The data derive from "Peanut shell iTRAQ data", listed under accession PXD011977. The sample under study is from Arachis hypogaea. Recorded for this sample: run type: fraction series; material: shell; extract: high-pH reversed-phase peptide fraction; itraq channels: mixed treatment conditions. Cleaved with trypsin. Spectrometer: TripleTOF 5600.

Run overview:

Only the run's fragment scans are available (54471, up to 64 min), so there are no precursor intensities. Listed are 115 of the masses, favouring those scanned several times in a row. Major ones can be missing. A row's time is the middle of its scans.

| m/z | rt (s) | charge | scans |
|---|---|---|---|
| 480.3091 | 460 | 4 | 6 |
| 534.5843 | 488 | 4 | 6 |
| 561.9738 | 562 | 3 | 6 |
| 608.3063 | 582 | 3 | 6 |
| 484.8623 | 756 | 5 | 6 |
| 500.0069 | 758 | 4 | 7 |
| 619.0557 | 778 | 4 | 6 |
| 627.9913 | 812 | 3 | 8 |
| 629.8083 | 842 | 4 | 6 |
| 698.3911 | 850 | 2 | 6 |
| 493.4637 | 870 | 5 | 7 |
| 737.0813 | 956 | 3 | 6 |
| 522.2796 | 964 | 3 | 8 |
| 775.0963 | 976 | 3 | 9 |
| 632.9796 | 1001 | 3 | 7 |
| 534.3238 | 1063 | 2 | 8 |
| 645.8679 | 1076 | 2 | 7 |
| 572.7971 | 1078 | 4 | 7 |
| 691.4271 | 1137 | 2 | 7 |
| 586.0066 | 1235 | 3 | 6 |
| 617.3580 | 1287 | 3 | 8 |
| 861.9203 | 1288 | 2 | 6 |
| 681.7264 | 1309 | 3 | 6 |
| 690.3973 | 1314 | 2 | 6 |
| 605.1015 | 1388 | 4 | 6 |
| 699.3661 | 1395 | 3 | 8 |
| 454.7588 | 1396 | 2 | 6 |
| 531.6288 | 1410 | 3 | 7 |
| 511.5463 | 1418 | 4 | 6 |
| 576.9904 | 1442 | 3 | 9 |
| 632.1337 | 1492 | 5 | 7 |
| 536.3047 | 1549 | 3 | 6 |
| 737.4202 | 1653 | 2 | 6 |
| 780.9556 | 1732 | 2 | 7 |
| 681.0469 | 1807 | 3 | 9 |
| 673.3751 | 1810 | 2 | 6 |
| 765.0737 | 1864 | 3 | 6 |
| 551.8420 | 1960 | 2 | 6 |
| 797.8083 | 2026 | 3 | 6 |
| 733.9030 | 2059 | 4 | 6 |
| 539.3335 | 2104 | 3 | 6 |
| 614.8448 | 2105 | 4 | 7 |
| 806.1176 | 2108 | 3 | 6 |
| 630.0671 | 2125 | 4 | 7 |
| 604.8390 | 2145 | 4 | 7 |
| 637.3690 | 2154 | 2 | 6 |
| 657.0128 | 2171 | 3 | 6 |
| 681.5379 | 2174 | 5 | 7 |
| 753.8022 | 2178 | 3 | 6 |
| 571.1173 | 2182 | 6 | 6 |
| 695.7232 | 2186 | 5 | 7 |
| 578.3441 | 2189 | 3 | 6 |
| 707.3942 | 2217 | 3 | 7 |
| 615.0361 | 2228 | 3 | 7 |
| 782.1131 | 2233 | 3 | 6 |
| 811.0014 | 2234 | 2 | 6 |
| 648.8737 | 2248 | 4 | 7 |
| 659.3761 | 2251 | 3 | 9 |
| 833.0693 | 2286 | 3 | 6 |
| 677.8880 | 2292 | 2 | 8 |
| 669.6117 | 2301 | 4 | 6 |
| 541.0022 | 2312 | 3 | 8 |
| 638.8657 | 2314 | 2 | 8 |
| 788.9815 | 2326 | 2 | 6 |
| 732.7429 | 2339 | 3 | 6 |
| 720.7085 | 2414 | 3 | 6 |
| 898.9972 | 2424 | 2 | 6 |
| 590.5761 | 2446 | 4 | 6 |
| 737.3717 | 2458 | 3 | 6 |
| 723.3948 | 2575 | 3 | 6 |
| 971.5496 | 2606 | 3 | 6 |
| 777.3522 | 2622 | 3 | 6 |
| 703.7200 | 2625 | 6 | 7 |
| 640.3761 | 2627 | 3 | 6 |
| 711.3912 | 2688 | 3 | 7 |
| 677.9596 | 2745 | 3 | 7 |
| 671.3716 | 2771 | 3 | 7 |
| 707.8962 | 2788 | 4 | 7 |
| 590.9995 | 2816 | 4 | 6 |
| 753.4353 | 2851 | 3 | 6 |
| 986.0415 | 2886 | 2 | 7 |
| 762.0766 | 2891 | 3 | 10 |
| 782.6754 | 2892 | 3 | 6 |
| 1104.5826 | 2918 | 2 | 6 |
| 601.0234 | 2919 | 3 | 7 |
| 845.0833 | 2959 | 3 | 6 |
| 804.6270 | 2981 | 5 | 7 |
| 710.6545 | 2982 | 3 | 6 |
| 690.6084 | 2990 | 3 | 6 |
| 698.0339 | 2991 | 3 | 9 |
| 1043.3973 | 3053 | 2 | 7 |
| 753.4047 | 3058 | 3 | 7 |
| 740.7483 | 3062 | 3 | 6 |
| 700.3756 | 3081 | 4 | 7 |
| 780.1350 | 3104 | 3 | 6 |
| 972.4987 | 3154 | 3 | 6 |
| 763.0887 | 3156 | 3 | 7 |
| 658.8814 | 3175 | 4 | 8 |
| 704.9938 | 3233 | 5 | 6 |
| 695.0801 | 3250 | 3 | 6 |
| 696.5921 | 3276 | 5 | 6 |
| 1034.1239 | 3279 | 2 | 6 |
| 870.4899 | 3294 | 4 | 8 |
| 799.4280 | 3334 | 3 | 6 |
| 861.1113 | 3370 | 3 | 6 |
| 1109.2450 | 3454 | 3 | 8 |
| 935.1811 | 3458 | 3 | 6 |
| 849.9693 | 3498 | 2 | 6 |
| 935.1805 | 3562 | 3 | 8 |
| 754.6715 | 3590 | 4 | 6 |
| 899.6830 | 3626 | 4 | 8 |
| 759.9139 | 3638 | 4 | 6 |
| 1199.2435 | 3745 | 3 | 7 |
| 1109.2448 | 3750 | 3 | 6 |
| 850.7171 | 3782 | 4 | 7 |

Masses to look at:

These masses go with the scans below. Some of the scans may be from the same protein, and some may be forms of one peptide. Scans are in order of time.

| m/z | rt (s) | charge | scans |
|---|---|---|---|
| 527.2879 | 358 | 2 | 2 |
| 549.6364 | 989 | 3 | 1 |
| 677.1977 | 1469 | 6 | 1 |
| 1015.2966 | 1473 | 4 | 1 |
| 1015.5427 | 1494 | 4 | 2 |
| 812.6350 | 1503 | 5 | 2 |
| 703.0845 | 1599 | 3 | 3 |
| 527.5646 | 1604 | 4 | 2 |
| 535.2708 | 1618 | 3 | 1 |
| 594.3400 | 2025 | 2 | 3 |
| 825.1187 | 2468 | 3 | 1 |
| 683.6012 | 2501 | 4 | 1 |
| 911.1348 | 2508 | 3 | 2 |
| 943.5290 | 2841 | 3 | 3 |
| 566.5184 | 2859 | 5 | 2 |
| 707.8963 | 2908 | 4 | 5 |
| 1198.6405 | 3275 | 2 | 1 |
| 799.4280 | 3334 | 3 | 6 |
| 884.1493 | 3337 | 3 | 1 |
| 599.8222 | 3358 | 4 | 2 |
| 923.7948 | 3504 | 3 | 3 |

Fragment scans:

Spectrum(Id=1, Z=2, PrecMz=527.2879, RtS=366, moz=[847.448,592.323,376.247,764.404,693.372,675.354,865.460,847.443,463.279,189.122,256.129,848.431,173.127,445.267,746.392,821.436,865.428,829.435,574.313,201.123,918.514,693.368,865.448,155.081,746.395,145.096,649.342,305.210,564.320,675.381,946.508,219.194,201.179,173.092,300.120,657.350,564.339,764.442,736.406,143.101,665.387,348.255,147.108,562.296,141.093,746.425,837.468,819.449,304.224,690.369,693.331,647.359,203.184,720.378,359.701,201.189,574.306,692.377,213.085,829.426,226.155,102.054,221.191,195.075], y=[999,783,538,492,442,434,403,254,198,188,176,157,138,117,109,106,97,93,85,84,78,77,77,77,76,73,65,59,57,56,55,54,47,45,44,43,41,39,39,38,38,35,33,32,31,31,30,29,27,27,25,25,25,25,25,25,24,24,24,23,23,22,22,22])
Candidate: [+304.2054]-ASETATVA (confidence 0.99)
Source protein: HMA domain-containing protein (Ahy_A02g008414, A0A445EEB0)
Interpreted peaks:
m/z 189.122: y2
m/z 376.247: b1
m/z 463.279: b2
m/z 592.323: b3
m/z 693.372: b4
m/z 764.404: b5
m/z 865.460: b6
m/z 445.267: b2-H2O
m/z 574.313: b3-H2O
m/z 675.354: b4-H2O
m/z 746.395: b5-H2O
m/z 847.448: b6-H2O
m/z 946.508: b7-H2O
m/z 348.255: a1
m/z 736.406: a5
m/z 145.096: internal TA-CO
m/z 155.081: internal TA-H2O
m/z 173.092: internal TA
m/z 173.127: internal TV-CO
m/z 201.123: internal TV
m/z 102.054: immonium E
m/z 305.210: whole tag

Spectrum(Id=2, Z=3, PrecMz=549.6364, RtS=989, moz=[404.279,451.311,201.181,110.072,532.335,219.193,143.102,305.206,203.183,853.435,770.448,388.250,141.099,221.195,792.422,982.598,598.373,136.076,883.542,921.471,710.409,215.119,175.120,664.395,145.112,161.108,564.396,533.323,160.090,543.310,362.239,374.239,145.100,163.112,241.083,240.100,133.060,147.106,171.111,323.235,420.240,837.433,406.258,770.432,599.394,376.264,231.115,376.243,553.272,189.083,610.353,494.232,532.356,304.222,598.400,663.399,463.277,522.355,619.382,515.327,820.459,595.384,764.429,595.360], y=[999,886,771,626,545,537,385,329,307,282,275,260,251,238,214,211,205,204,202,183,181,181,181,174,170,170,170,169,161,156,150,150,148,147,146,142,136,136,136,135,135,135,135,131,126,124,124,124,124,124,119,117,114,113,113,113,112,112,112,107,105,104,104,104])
Candidate: [+304.2054]-VQMEEQFK[+304.2054] (confidence 0.70)
Source protein: Eukaryotic translation initiation factor 3 subunit K (Ahy_A01g001759, A0A445EPC0), if the peptide is right
Interpreted peaks:
m/z 451.311: y1
m/z 598.373: y2
m/z 404.279: b1
m/z 532.335: b2
m/z 792.422: b4
m/z 921.471: b5
m/z 764.429: a4

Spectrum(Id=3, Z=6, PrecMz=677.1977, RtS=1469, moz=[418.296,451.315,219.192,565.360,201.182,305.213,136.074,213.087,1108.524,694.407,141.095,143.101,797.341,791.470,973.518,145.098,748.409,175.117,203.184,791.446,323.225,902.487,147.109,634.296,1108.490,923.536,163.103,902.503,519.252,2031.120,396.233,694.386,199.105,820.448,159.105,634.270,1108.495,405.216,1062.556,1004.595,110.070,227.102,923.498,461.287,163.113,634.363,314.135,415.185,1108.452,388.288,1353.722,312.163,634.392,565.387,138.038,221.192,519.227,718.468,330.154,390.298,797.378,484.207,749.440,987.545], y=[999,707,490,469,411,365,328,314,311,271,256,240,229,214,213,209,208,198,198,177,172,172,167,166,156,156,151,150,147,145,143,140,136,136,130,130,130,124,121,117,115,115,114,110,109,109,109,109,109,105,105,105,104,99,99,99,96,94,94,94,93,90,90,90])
Candidate: [+304.2054]-LSENATAAASTEVEIK[+304.2054]PSETSAIASAEPENK[+304.2054] (confidence 0.90)
Source protein: HMA domain-containing protein (Ahy_A02g008414, A0A445EEB0)
Interpreted peaks:
m/z 451.315: y1
m/z 565.360: y2
m/z 694.407: y3
m/z 791.446: y4
m/z 396.233: y4++
m/z 418.296: b1
m/z 634.363: b3
m/z 748.409: b4
m/z 1062.556: b8
m/z 902.487: b6-H2O
m/z 973.518: b7-H2O
m/z 390.298: a1
m/z 314.135: internal PSE
m/z 305.213: whole tag

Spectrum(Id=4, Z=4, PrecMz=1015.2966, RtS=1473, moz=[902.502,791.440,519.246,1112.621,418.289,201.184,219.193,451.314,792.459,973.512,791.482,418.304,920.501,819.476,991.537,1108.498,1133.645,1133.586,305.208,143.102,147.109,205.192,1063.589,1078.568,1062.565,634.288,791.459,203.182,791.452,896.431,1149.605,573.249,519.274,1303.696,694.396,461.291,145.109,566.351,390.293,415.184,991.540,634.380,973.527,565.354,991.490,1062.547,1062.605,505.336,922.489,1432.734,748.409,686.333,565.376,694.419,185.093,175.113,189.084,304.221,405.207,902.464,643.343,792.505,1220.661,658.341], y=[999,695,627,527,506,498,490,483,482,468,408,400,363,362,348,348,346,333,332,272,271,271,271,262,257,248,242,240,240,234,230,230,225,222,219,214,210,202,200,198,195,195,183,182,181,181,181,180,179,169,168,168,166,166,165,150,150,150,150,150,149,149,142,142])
The same neutral mass as scan 3, at another charge and at about the same time. The peaks in common include that scan's b1, b4, b8, y1, y2, y3 and y4.
Candidate: [+304.2054]-LSENATAAASTEVEIK[+304.2054]PSETSAIASAEPENK[+304.2054] (confidence 0.98)
Source protein: HMA domain-containing protein (Ahy_A02g008414, A0A445EEB0)
Interpreted peaks:
m/z 451.314: y1
m/z 565.354: y2
m/z 694.396: y3
m/z 791.459: y4
m/z 1078.568: y7
m/z 1149.605: y8
m/z 418.289: b1
m/z 505.336: b2
m/z 634.380: b3
m/z 748.409: b4
m/z 920.501: b6
m/z 991.537: b7
m/z 1062.565: b8
m/z 1220.661: b10
m/z 1112.621: b16++
m/z 902.502: b6-H2O
m/z 973.527: b7-H2O
m/z 1303.696: b11-H2O
m/z 1432.734: b12-H2O
m/z 415.184: internal PSET
m/z 573.249: internal PSETSA

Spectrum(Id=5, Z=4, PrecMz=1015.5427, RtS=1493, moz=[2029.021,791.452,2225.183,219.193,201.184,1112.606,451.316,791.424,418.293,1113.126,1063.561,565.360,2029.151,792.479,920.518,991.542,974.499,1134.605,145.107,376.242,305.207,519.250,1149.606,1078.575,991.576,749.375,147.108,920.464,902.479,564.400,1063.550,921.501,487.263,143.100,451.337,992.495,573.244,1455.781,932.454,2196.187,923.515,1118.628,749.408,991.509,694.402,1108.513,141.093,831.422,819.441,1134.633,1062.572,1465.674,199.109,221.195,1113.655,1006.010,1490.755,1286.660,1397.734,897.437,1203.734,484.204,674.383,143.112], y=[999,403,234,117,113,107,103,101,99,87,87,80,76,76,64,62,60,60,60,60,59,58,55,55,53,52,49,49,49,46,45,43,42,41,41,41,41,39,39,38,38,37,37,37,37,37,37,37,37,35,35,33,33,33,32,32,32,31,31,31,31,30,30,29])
Against scan 4, this peptide measures about 0.98 Da heavier. The peaks in common include that scan's b1, y1, y2, y3, y4, y7 and y8. Moved by the same mass, divided by the ion's charge: that scan's b4 to 749.408, b6 to 921.501, b8 to 1063.561, b16++ to 1113.126.
Candidate: [+304.2054]-LSEN[+0.9840]ATAAASTEVEIK[+304.2054]PSETSAIASAEPENK[+304.2054] (confidence 0.85)
Source protein: HMA domain-containing protein (Ahy_A02g008414, A0A445EEB0)
Interpreted peaks:
m/z 451.316: y1
m/z 565.360: y2
m/z 694.402: y3
m/z 791.452: y4
m/z 991.542: y6
m/z 1078.575: y7
m/z 1149.606: y8
m/z 418.293: b1
m/z 749.408: b4
m/z 921.501: b6
m/z 1063.561: b8
m/z 1134.605: b9
m/z 2225.183: b16
m/z 1113.126: b16++
m/z 1455.781: b23++
m/z 902.479: y5-H2O
m/z 487.263: y6-H2O++
m/z 974.499: b7-H2O

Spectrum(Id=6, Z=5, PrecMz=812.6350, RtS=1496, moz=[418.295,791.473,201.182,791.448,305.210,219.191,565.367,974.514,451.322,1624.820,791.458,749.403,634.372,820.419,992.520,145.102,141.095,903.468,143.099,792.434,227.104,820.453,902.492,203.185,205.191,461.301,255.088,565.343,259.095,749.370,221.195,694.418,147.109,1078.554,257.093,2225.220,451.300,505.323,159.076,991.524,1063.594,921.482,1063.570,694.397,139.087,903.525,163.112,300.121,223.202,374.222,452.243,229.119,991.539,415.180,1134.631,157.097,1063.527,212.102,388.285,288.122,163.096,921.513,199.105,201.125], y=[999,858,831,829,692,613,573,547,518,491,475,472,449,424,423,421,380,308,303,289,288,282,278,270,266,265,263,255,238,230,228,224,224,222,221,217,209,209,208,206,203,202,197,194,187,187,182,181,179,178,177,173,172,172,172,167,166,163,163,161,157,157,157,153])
Same neutral mass as scan 5, at another charge and at about the same time. Recurring here: that scan's b8, b16, y1, y2, y3, y4, y6 and y7.
Candidate: [+304.2054]-LSEN[+0.9840]ATAAASTEVEIK[+304.2054]PSETSAIASAEPENK[+304.2054] (confidence 0.99)
Source protein: HMA domain-containing protein (Ahy_A02g008414, A0A445EEB0)
Interpreted peaks:
m/z 451.322: y1
m/z 565.367: y2
m/z 694.397: y3
m/z 791.458: y4
m/z 991.539: y6
m/z 1078.554: y7
m/z 418.295: b1
m/z 505.323: b2
m/z 634.372: b3
m/z 749.403: b4
m/z 820.419: b5
m/z 921.482: b6
m/z 992.520: b7
m/z 1063.570: b8
m/z 2225.220: b16
m/z 902.492: y5-H2O
m/z 452.243: y5-NH3++
m/z 903.468: b6-H2O
m/z 974.514: b7-H2O
m/z 415.180: internal PSET
m/z 305.210: whole tag

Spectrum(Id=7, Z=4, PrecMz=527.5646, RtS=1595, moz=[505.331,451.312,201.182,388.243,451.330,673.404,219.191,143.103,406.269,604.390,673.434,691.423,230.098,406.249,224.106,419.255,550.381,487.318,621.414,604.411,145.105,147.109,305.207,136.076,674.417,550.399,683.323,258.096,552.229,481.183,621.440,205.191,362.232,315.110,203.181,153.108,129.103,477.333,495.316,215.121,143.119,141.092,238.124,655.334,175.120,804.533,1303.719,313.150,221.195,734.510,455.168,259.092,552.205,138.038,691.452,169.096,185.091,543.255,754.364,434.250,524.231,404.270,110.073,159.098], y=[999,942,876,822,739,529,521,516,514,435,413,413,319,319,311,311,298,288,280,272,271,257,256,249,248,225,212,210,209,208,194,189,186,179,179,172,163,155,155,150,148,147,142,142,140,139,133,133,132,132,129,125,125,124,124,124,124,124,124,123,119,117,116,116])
Candidate: [+304.2054]-TVVSIPC[+57.0215]GPSALAVK[+304.2054] (confidence 0.99)
Source protein: Fructose-bisphosphate aldolase (Ahy_B09g099913, A0A444XV97)
Interpreted peaks:
m/z 451.312: y1
m/z 550.381: y2
m/z 621.414: y3
m/z 734.510: y4
m/z 495.316: y7++
m/z 1303.719: y10
m/z 406.249: b1
m/z 505.331: b2
m/z 604.390: b3
m/z 691.423: b4
m/z 487.318: b2-H2O
m/z 673.404: b4-H2O
m/z 477.333: a2
m/z 313.150: internal GPSA
m/z 315.110: internal PC[+57.0215]G
m/z 305.207: whole tag

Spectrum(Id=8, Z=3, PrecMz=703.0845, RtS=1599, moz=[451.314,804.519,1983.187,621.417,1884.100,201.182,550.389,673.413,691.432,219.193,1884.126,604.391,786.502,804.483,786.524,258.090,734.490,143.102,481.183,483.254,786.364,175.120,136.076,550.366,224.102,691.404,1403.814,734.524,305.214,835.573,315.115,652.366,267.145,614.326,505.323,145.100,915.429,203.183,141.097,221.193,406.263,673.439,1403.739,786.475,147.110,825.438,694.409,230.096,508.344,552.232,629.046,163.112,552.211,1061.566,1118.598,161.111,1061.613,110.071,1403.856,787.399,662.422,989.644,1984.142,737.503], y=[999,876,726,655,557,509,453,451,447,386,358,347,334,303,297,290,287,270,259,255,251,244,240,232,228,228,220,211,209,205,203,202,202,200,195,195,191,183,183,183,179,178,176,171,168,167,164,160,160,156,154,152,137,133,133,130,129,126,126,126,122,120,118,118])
Same neutral mass as scan 7, in a different charge state and at about the same time. The peaks in common include that scan's b2, b3, b4, y1, y2 and y3.
Candidate: [+304.2054]-TVVSIPC[+57.0215]GPSALAVK[+304.2054] (confidence 0.99)
Source protein: Fructose-bisphosphate aldolase (Ahy_B09g099913, A0A444XV97)
Interpreted peaks:
m/z 451.314: y1
m/z 550.389: y2
m/z 621.417: y3
m/z 989.644: y7
m/z 652.366: y10++
m/z 406.263: b1
m/z 505.323: b2
m/z 604.391: b3
m/z 691.432: b4
m/z 804.519: b5
m/z 1061.613: b7
m/z 1118.598: b8
m/z 673.413: b4-H2O
m/z 786.502: b5-H2O
m/z 305.214: whole tag

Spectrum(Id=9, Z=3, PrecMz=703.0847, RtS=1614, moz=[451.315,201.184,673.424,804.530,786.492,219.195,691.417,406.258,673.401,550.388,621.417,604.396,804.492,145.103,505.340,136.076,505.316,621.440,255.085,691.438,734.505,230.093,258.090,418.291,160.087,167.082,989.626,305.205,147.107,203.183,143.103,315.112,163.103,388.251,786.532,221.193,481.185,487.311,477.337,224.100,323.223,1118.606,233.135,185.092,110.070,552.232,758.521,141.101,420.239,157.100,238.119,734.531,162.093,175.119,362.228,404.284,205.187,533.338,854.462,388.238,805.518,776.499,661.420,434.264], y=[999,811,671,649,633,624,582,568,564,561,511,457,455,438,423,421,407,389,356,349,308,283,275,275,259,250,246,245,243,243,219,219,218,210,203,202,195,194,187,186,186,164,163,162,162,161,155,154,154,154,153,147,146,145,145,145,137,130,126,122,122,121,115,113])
The same precursor as scan 8 and at about the same time. Recurring here: scan 8's b1, b3, b4, b8, y1, y2, y3 and y7.
Candidate: [+304.2054]-TVVSIPC[+57.0215]GPSALAVK[+304.2054] (confidence 0.99)
Source protein: Fructose-bisphosphate aldolase (Ahy_B09g099913, A0A444XV97)
Interpreted peaks:
m/z 451.315: y1
m/z 550.388: y2
m/z 621.417: y3
m/z 734.505: y4
m/z 989.626: y7
m/z 406.258: b1
m/z 604.396: b3
m/z 691.438: b4
m/z 1118.606: b8
m/z 487.311: b2-H2O
m/z 673.424: b4-H2O
m/z 786.492: b5-H2O
m/z 477.337: a2
m/z 315.112: internal PC[+57.0215]G

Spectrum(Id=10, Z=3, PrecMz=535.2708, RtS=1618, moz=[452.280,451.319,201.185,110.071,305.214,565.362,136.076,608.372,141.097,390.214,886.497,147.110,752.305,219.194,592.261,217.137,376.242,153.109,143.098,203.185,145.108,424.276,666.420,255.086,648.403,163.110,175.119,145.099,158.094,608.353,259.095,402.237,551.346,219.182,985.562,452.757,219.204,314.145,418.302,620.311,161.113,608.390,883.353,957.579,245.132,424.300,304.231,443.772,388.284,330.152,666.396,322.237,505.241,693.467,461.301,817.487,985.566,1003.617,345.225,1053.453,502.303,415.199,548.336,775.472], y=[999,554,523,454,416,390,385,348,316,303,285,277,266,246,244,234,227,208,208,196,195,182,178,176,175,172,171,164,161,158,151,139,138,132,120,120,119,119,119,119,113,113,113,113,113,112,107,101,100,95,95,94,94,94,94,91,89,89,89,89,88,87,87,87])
Candidate: [+304.2054]-FVGLMC[+57.0215]SDQSR (confidence 0.99)
Source protein: Uncharacterized protein (Ahy_A08g038747, A0A445BU92)
Interpreted peaks:
m/z 175.119: y1
m/z 390.214: y3
m/z 505.241: y4
m/z 592.261: y5
m/z 752.305: y6
m/z 883.353: y7
m/z 1053.453: y9
m/z 452.280: b1
m/z 551.346: b2
m/z 608.372: b3
m/z 158.094: y1-NH3
m/z 305.214: whole tag

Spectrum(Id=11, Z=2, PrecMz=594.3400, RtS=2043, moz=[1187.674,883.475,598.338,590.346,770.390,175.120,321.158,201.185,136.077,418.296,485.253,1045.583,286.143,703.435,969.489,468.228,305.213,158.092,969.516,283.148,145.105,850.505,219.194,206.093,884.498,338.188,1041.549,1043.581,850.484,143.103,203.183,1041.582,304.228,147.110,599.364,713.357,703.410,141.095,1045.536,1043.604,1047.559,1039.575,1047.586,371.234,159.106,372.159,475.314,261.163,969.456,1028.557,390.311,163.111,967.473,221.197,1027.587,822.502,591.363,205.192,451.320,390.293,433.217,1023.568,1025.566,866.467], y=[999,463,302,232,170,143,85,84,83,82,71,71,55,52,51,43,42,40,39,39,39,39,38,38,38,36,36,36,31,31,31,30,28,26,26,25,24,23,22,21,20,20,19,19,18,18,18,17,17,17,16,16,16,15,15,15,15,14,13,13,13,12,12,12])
Candidate: [+304.2054]-LGDLFYR (confidence 0.95)
Source protein: V-type proton ATPase catalytic subunit A (Ahy_A04g021649, A0A445DLJ6)
Interpreted peaks:
m/z 175.120: y1
m/z 338.188: y2
m/z 485.253: y3
m/z 598.338: y4
m/z 713.357: y5
m/z 770.390: y6
m/z 418.296: b1
m/z 475.314: b2
m/z 590.346: b3
m/z 703.435: b4
m/z 850.505: b5
m/z 158.092: y1-NH3
m/z 321.158: y2-NH3
m/z 468.228: y3-NH3
m/z 390.311: a1
m/z 822.502: a5
m/z 1187.674: parent
m/z 286.143: internal GDL
m/z 136.077: immonium Y
m/z 305.213: whole tag

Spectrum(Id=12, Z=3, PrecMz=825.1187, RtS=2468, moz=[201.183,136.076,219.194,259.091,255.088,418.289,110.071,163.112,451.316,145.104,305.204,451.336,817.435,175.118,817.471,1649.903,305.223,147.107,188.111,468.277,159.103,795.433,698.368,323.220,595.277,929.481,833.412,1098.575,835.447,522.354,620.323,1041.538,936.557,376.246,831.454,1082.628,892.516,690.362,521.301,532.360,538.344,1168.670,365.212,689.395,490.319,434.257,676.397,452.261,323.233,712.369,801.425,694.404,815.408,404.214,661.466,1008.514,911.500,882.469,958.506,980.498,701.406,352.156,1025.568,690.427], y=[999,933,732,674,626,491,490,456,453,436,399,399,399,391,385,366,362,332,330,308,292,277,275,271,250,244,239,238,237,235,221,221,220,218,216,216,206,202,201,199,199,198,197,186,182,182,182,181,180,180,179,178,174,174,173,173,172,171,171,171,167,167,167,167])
Candidate: unknown

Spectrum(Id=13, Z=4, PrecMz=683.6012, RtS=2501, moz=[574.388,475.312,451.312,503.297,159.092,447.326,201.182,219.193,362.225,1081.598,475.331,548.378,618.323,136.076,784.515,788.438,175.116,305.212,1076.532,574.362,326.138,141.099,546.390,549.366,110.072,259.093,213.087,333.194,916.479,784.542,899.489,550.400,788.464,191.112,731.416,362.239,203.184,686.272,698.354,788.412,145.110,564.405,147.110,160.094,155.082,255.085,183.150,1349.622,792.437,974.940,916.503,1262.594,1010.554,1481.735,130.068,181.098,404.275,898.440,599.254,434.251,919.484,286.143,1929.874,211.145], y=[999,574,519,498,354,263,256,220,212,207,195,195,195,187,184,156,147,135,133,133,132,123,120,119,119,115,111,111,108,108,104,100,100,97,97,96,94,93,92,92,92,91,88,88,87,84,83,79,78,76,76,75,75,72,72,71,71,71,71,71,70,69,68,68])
Candidate: [+304.2054]-GLVPLPGSNNESWC[+57.0215]QGLDGLASR (confidence 0.99)
Source protein: Fructose-bisphosphate aldolase (Ahy_B09g099913, A0A444XV97)
Interpreted peaks:
m/z 175.116: y1
m/z 333.194: y3
m/z 503.297: y5
m/z 618.323: y6
m/z 731.416: y7
m/z 788.438: y8
m/z 916.479: y9
m/z 1076.532: y10
m/z 1262.594: y11
m/z 1349.622: y12
m/z 362.239: b1
m/z 475.312: b2
m/z 574.388: b3
m/z 784.515: b5
m/z 1929.874: y18-H2O
m/z 447.326: a2
m/z 546.390: a3
m/z 155.082: internal PG
m/z 183.150: internal PL-CO
m/z 211.145: internal PL
m/z 159.092: immonium W
m/z 305.212: whole tag
m/z 160.094: immonium W M+1

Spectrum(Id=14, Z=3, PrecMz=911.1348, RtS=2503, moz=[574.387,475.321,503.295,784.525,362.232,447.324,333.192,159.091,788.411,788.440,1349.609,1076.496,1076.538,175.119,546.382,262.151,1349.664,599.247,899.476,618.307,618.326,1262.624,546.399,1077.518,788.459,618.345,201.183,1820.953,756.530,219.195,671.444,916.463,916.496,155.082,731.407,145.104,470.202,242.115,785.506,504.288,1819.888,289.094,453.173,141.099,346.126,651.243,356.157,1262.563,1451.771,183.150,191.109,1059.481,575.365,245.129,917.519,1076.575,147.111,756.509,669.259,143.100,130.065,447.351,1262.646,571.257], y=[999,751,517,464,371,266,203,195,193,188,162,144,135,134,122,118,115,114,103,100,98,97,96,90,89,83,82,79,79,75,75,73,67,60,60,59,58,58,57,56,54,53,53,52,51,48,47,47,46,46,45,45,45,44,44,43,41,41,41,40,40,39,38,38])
The same neutral mass as scan 13, at another charge and at about the same time. Recurring here: that scan's y1, y3, y5, y6, y7, y8, y9 and y12.
Candidate: [+304.2054]-GLVPLPGSNNESWC[+57.0215]QGLDGLASR (confidence 0.99)
Source protein: Fructose-bisphosphate aldolase (Ahy_B09g099913, A0A444XV97)
Interpreted peaks:
m/z 175.119: y1
m/z 262.151: y2
m/z 333.192: y3
m/z 503.295: y5
m/z 618.326: y6
m/z 731.407: y7
m/z 788.440: y8
m/z 916.496: y9
m/z 1076.496: y10
m/z 1349.609: y12
m/z 362.232: b1
m/z 475.321: b2
m/z 574.387: b3
m/z 671.444: b4
m/z 784.525: b5
m/z 245.129: y2-NH3
m/z 899.476: y9-NH3
m/z 1059.481: y10-NH3
m/z 1451.771: b12-H2O
m/z 447.324: a2
m/z 546.399: a3
m/z 756.530: a5
m/z 155.082: internal PG
m/z 242.115: internal PGS
m/z 356.157: internal PGSN
m/z 470.202: internal PGSNN
m/z 599.247: internal PGSNNE
m/z 159.091: immonium W

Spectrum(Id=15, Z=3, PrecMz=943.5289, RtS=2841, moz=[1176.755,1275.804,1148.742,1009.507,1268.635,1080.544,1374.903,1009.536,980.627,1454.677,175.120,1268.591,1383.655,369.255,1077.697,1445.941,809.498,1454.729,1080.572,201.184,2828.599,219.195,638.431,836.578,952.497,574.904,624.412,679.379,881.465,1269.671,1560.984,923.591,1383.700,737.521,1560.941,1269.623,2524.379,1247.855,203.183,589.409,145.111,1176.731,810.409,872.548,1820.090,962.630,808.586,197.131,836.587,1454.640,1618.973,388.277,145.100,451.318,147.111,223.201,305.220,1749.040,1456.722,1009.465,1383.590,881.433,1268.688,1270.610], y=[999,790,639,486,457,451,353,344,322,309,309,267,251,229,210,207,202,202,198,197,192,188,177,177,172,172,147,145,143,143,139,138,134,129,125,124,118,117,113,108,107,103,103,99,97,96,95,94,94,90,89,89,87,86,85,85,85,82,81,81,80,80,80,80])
Candidate: [+304.2054]-K[+304.2054]VSGPVVVADGMAGAAMYELVR (confidence 0.99)
Source protein: V-type proton ATPase catalytic subunit A (Ahy_A04g021649, A0A445DLJ6)
Interpreted peaks:
m/z 175.120: y1
m/z 679.379: y5
m/z 810.409: y6
m/z 881.465: y7
m/z 952.497: y8
m/z 1009.507: y9
m/z 1080.544: y10
m/z 1268.591: y12
m/z 1383.655: y13
m/z 1454.677: y14
m/z 737.521: b1
m/z 369.255: b1++
m/z 836.578: b2
m/z 980.627: b4
m/z 1077.697: b5
m/z 1176.755: b6
m/z 1275.804: b7
m/z 1374.903: b8
m/z 1445.941: b9
m/z 1560.941: b10
m/z 809.498: b11++
m/z 1749.040: b12
m/z 1820.090: b13
m/z 962.630: b4-H2O
m/z 1269.671: b20-NH3++
m/z 808.586: a2

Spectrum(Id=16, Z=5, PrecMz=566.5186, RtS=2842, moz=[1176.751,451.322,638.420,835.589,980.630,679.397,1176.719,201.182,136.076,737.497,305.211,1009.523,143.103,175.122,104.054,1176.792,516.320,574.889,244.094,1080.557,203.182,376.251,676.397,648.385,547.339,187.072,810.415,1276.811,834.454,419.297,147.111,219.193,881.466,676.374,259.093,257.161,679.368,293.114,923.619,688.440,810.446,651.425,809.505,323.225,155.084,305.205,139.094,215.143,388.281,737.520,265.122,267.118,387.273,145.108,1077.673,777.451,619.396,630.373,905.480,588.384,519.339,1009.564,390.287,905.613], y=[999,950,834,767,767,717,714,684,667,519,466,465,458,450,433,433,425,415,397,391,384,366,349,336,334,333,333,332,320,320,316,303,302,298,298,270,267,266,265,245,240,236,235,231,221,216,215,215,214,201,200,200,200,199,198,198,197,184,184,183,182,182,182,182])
Same neutral mass as scan 15, in a different charge state and at about the same time. Recurring here: scan 15's b6, b11++, y1, y5, y6, y7, y9 and y10.
Candidate: [+304.2054]-K[+304.2054]VSGPVVVADGMAGAAMYELVR (confidence 0.99)
Source protein: V-type proton ATPase catalytic subunit A (Ahy_A04g021649, A0A445DLJ6)
Interpreted peaks:
m/z 175.122: y1
m/z 387.273: y3
m/z 516.320: y4
m/z 679.368: y5
m/z 810.415: y6
m/z 881.466: y7
m/z 1009.523: y9
m/z 1080.557: y10
m/z 737.520: b1
m/z 923.619: b3
m/z 980.630: b4
m/z 1077.673: b5
m/z 1176.751: b6
m/z 638.420: b7++
m/z 809.505: b11++
m/z 257.161: y2-NH3
m/z 905.613: b3-H2O
m/z 244.094: internal ADG
m/z 104.054: immonium M
m/z 136.076: immonium Y

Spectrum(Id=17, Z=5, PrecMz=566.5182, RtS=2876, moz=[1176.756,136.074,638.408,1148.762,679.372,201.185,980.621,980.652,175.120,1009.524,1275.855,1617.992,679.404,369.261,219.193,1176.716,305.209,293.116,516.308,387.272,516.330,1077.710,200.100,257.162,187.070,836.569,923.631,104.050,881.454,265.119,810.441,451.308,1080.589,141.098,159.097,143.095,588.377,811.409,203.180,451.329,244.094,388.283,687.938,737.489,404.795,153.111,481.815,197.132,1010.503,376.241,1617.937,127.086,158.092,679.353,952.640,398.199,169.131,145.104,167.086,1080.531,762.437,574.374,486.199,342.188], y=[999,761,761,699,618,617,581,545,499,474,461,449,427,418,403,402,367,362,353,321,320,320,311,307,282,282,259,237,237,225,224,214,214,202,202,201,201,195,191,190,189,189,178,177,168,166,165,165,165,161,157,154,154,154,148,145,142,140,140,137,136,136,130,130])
Same precursor as scan 16. Shared peaks include that scan's b6, b7++, y1, y3, y4, y5, y7 and y9.
Candidate: [+304.2054]-K[+304.2054]VSGPVVVADGMAGAAMYELVR (confidence 0.99)
Source protein: V-type proton ATPase catalytic subunit A (Ahy_A04g021649, A0A445DLJ6)
Interpreted peaks:
m/z 175.120: y1
m/z 387.272: y3
m/z 516.308: y4
m/z 679.372: y5
m/z 881.454: y7
m/z 1009.524: y9
m/z 1080.531: y10
m/z 369.261: b1++
m/z 836.569: b2
m/z 923.631: b3
m/z 980.621: b4
m/z 1176.756: b6
m/z 638.408: b7++
m/z 687.938: b8++
m/z 1617.992: b11
m/z 158.092: y1-NH3
m/z 257.162: y2-NH3
m/z 481.815: b4-H2O++
m/z 952.640: a4
m/z 1148.762: a6
m/z 187.070: internal AD
m/z 244.094: internal ADG
m/z 104.050: immonium M
m/z 136.074: immonium Y

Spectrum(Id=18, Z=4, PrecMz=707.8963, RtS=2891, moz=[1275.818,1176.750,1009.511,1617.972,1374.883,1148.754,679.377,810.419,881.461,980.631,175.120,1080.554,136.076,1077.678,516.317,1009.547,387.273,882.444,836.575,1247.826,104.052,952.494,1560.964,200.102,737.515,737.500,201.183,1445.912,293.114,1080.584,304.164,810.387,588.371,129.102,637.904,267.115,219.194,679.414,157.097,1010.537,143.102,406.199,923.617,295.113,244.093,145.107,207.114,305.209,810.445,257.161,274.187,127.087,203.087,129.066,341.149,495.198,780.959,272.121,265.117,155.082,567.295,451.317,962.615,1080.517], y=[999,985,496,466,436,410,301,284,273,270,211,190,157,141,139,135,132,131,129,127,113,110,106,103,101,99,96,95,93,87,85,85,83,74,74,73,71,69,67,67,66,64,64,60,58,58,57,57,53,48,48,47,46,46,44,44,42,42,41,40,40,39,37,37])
Same neutral mass as scan 16, at another charge. The peaks in common include scan 16's y1, y3, y4, y5, y6, y7, y9 and y10.
Candidate: [+304.2054]-K[+304.2054]VSGPVVVADGMAGAAMYELVR (confidence 0.99)
Source protein: V-type proton ATPase catalytic subunit A (Ahy_A04g021649, A0A445DLJ6)
Interpreted peaks:
m/z 175.120: y1
m/z 274.187: y2
m/z 387.273: y3
m/z 516.317: y4
m/z 679.377: y5
m/z 810.419: y6
m/z 881.461: y7
m/z 952.494: y8
m/z 1009.511: y9
m/z 1080.554: y10
m/z 737.515: b1
m/z 836.575: b2
m/z 923.617: b3
m/z 980.631: b4
m/z 1077.678: b5
m/z 1176.750: b6
m/z 1275.818: b7
m/z 1374.883: b8
m/z 1445.912: b9
m/z 1560.964: b10
m/z 1617.972: b11
m/z 257.161: y2-NH3
m/z 962.615: b4-H2O
m/z 1148.754: a6
m/z 1247.826: a7
m/z 127.087: internal GP-CO
m/z 129.066: internal AG
m/z 155.082: internal GP
m/z 200.102: internal AGA
m/z 244.093: internal ADG
m/z 265.117: internal YE-CO
m/z 267.115: internal MY-CO
m/z 293.114: internal YE
m/z 295.113: internal MY
m/z 406.199: internal YEL
m/z 104.052: immonium M
m/z 136.076: immonium Y

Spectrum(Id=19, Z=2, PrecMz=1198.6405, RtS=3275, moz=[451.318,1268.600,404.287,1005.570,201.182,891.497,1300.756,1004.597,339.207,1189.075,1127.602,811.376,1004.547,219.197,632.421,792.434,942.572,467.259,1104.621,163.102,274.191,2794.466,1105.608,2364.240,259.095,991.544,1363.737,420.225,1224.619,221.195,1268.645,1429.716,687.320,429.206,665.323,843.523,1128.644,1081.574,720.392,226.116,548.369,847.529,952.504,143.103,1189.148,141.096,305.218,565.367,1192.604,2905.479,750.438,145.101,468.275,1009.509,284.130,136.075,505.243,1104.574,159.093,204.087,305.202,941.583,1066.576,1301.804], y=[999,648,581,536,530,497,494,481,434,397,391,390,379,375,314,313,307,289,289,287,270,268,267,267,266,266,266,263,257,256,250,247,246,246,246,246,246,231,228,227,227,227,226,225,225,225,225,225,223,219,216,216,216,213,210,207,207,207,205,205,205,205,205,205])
Against scan 18, this peptide measures about 432.29 Da lighter. The peaks in common include that scan's y2, y8 and y9. Shifted by that mass: scan 18's b2 to 404.287 (b1 here), b7 to 843.523 (b6 here).
Candidate: [+304.2054]-VSGPVVVADGMAGAAMYELVR (confidence 0.90)
Source protein: V-type proton ATPase catalytic subunit A (Ahy_A04g021649, A0A445DLJ6)
Interpreted peaks:
m/z 274.191: y2
m/z 952.504: y8
m/z 1009.509: y9
m/z 1268.600: y12
m/z 404.287: b1
m/z 843.523: b6
m/z 1128.644: b9
m/z 136.075: immonium Y

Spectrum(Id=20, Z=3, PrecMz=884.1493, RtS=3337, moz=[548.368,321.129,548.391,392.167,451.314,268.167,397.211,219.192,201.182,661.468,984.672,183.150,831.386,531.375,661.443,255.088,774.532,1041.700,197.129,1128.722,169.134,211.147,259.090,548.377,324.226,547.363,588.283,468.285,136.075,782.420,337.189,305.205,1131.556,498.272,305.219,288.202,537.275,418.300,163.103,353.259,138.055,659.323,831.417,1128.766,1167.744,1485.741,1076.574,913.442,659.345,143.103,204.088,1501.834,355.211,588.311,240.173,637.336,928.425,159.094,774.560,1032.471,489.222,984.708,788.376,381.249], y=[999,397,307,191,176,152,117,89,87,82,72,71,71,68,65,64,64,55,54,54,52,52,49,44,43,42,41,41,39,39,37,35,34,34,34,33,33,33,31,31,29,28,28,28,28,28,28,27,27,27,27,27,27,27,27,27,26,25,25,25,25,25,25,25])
Candidate: [+42.0106]-MFAPVAETGFEGSGVSGPILIPK[+304.2054] (confidence 0.99)
Source protein: CBS domain-containing protein (Ahy_A06g027391, A0A445CNI3)
Interpreted peaks:
m/z 451.314: y1
m/z 548.368: y2
m/z 661.443: y3
m/z 774.532: y4
m/z 984.672: y6
m/z 1041.700: y7
m/z 1128.722: y8
m/z 321.129: b2
m/z 392.167: b3
m/z 489.222: b4
m/z 588.283: b5
m/z 659.323: b6
m/z 788.376: b7
m/z 928.425: b9-H2O
m/z 169.134: internal PV-CO
m/z 197.129: internal PV
m/z 268.167: internal APV
m/z 324.226: internal PIL
m/z 381.249: internal GPIL

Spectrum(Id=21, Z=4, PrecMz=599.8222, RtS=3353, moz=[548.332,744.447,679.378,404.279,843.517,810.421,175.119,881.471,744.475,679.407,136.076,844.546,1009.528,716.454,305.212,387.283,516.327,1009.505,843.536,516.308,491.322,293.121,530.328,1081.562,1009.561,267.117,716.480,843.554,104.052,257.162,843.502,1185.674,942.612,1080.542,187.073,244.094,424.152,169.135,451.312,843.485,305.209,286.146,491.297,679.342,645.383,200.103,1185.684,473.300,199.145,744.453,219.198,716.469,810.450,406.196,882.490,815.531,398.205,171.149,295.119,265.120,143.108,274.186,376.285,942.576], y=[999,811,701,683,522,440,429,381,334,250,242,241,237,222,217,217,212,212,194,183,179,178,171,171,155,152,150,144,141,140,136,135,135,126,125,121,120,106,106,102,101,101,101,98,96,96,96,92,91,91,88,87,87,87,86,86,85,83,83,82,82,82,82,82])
The same neutral mass as scan 19, at another charge. The peaks in common include scan 19's b1, b6, y2 and y9.
Candidate: [+304.2054]-VSGPVVVADGMAGAAMYELVR (confidence 0.99)
Source protein: V-type proton ATPase catalytic subunit A (Ahy_A04g021649, A0A445DLJ6)
Interpreted peaks:
m/z 175.119: y1
m/z 274.186: y2
m/z 516.308: y4
m/z 679.378: y5
m/z 810.421: y6
m/z 881.471: y7
m/z 1009.505: y9
m/z 1080.542: y10
m/z 404.279: b1
m/z 491.322: b2
m/z 548.332: b3
m/z 645.383: b4
m/z 744.453: b5
m/z 843.517: b6
m/z 942.576: b7
m/z 1185.674: b10
m/z 257.162: y2-NH3
m/z 473.300: b2-H2O
m/z 530.328: b3-H2O
m/z 376.285: a1
m/z 716.454: a5
m/z 815.531: a6
m/z 200.103: internal AGA
m/z 244.094: internal ADG
m/z 406.196: internal YEL
m/z 424.152: internal MYE
m/z 104.052: immonium M
m/z 136.076: immonium Y
m/z 305.212: whole tag

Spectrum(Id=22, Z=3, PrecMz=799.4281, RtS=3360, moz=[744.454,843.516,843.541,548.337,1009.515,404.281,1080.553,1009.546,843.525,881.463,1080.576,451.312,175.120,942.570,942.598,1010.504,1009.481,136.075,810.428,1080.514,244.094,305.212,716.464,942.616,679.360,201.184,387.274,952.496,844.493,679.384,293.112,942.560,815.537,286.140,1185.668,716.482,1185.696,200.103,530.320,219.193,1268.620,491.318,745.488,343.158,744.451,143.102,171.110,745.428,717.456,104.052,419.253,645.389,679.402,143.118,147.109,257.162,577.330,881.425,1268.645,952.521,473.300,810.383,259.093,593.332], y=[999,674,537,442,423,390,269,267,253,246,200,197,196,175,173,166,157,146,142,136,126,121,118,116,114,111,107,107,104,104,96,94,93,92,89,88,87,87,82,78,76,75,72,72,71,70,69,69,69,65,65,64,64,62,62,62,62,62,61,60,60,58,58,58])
The same neutral mass as scan 21, in a different charge state and at about the same time. The peaks in common include scan 21's b6, b10, y1, y5, y6, y7, y9 and y10.
Candidate: [+304.2054]-VSGPVVVADGMAGAAMYELVR (confidence 0.99)
Source protein: V-type proton ATPase catalytic subunit A (Ahy_A04g021649, A0A445DLJ6)
Interpreted peaks:
m/z 175.120: y1
m/z 387.274: y3
m/z 679.384: y5
m/z 810.428: y6
m/z 881.463: y7
m/z 952.496: y8
m/z 1009.515: y9
m/z 1080.553: y10
m/z 1268.620: y12
m/z 404.281: b1
m/z 491.318: b2
m/z 548.337: b3
m/z 645.389: b4
m/z 744.454: b5
m/z 843.525: b6
m/z 942.598: b7
m/z 1185.668: b10
m/z 257.162: y2-NH3
m/z 473.300: b2-H2O
m/z 530.320: b3-H2O
m/z 716.464: a5
m/z 815.537: a6
m/z 200.103: internal AGA
m/z 244.094: internal ADG
m/z 286.140: internal VAD
m/z 104.052: immonium M
m/z 136.075: immonium Y
m/z 305.212: whole tag

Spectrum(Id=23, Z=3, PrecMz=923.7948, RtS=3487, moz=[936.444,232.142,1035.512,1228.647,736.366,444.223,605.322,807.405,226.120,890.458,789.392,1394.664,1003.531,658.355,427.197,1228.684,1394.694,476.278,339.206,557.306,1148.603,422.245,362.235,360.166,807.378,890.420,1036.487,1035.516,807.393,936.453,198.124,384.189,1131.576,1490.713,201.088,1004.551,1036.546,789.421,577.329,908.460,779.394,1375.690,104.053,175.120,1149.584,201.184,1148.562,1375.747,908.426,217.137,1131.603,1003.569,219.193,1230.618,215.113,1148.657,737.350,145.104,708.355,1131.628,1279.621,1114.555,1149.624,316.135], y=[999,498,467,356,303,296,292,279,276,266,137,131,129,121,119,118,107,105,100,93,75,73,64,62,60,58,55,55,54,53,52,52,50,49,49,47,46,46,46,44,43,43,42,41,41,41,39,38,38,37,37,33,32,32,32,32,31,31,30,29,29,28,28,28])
Candidate: [+304.2054]-GNEMAEVLMDFPQLTMTLPDGR (confidence 0.99)
Source protein: V-type proton ATPase catalytic subunit A (Ahy_A04g021649, A0A445DLJ6)
Interpreted peaks:
m/z 175.120: y1
m/z 232.142: y2
m/z 444.223: y4
m/z 557.306: y5
m/z 658.355: y6
m/z 789.392: y7
m/z 890.458: y8
m/z 1003.531: y9
m/z 1131.576: y10
m/z 1228.647: y11
m/z 1375.690: y12
m/z 1490.713: y13
m/z 362.235: b1
m/z 476.278: b2
m/z 605.322: b3
m/z 736.366: b4
m/z 807.393: b5
m/z 936.444: b6
m/z 1035.512: b7
m/z 1148.603: b8
m/z 1279.621: b9
m/z 1394.664: b10
m/z 215.113: y2-NH3
m/z 427.197: y4-NH3
m/z 1114.555: y10-NH3
m/z 737.350: y13-NH3++
m/z 908.460: y16-H2O++
m/z 577.329: a3
m/z 198.124: internal PQ-CO
m/z 201.088: internal AE
m/z 226.120: internal PQ
m/z 339.206: internal PQL
m/z 104.053: immonium M

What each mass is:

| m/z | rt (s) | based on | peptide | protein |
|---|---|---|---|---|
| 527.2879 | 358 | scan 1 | [+304.2054]-ASETATVA | HMA domain-containing protein (A0A445EEB0) |
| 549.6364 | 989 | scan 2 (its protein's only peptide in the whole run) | [+304.2054]-VQMEEQFK[+304.2054] (uncertain) | Eukaryotic translation initiation factor 3 subunit K (A0A445EPC0), if the peptide is right (rests on one peptide) |
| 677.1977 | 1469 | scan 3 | [+304.2054]-LSENATAAASTEVEIK[+304.2054]PSETSAIASAEPENK[+304.2054] | HMA domain-containing protein (A0A445EEB0) |
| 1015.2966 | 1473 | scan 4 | [+304.2054]-LSENATAAASTEVEIK[+304.2054]PSETSAIASAEPENK[+304.2054] | HMA domain-containing protein (A0A445EEB0) |
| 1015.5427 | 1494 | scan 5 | [+304.2054]-LSEN[+0.9840]ATAAASTEVEIK[+304.2054]PSETSAIASAEPENK[+304.2054] | HMA domain-containing protein (A0A445EEB0) |
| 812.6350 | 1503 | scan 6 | [+304.2054]-LSEN[+0.9840]ATAAASTEVEIK[+304.2054]PSETSAIASAEPENK[+304.2054] | HMA domain-containing protein (A0A445EEB0) |
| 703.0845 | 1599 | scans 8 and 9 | [+304.2054]-TVVSIPC[+57.0215]GPSALAVK[+304.2054] | Fructose-bisphosphate aldolase (A0A444XV97) |
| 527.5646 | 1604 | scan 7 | [+304.2054]-TVVSIPC[+57.0215]GPSALAVK[+304.2054] | Fructose-bisphosphate aldolase (A0A444XV97) |
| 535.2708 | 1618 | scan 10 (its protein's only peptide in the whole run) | [+304.2054]-FVGLMC[+57.0215]SDQSR | Uncharacterized protein (A0A445BU92) (rests on one peptide) |
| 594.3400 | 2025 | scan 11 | [+304.2054]-LGDLFYR | V-type proton ATPase catalytic subunit A (A0A445DLJ6) |
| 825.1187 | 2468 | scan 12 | unassigned | - |
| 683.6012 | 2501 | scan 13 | [+304.2054]-GLVPLPGSNNESWC[+57.0215]QGLDGLASR | Fructose-bisphosphate aldolase (A0A444XV97) |
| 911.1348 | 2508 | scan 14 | [+304.2054]-GLVPLPGSNNESWC[+57.0215]QGLDGLASR | Fructose-bisphosphate aldolase (A0A444XV97) |
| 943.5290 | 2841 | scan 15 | [+304.2054]-K[+304.2054]VSGPVVVADGMAGAAMYELVR | V-type proton ATPase catalytic subunit A (A0A445DLJ6) |
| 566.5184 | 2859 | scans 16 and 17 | [+304.2054]-K[+304.2054]VSGPVVVADGMAGAAMYELVR | V-type proton ATPase catalytic subunit A (A0A445DLJ6) |
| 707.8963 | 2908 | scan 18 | [+304.2054]-K[+304.2054]VSGPVVVADGMAGAAMYELVR | V-type proton ATPase catalytic subunit A (A0A445DLJ6) |
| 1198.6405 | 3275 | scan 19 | [+304.2054]-VSGPVVVADGMAGAAMYELVR | V-type proton ATPase catalytic subunit A (A0A445DLJ6) |
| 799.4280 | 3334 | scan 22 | [+304.2054]-VSGPVVVADGMAGAAMYELVR | V-type proton ATPase catalytic subunit A (A0A445DLJ6) |
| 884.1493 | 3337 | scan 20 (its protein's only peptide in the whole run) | [+42.0106]-MFAPVAETGFEGSGVSGPILIPK[+304.2054] | CBS domain-containing protein (A0A445CNI3) (rests on one peptide) |
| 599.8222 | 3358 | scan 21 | [+304.2054]-VSGPVVVADGMAGAAMYELVR | V-type proton ATPase catalytic subunit A (A0A445DLJ6) |
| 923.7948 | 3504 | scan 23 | [+304.2054]-GNEMAEVLMDFPQLTMTLPDGR | V-type proton ATPase catalytic subunit A (A0A445DLJ6) |

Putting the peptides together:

- Scans 1, 3, 4, 5 and 6: 2 peptides of HMA domain-containing protein (Ahy_A02g008414, A0A445EEB0). These scans cover residues 83-121 of its 121 residues.
- Scans 7, 8, 9, 13 and 14: 2 peptides of Fructose-bisphosphate aldolase (Ahy_B09g099913, A0A444XV97). These scans cover residues 146-168 and 184-198 of its 394 residues.
- Scans 11, 15, 16, 17, 18, 19, 21, 22 and 23: 4 peptides of V-type proton ATPase catalytic subunit A (Ahy_A04g021649, A0A445DLJ6). These scans cover residues 110-131, 367-388 and 662-668 of its 707 residues.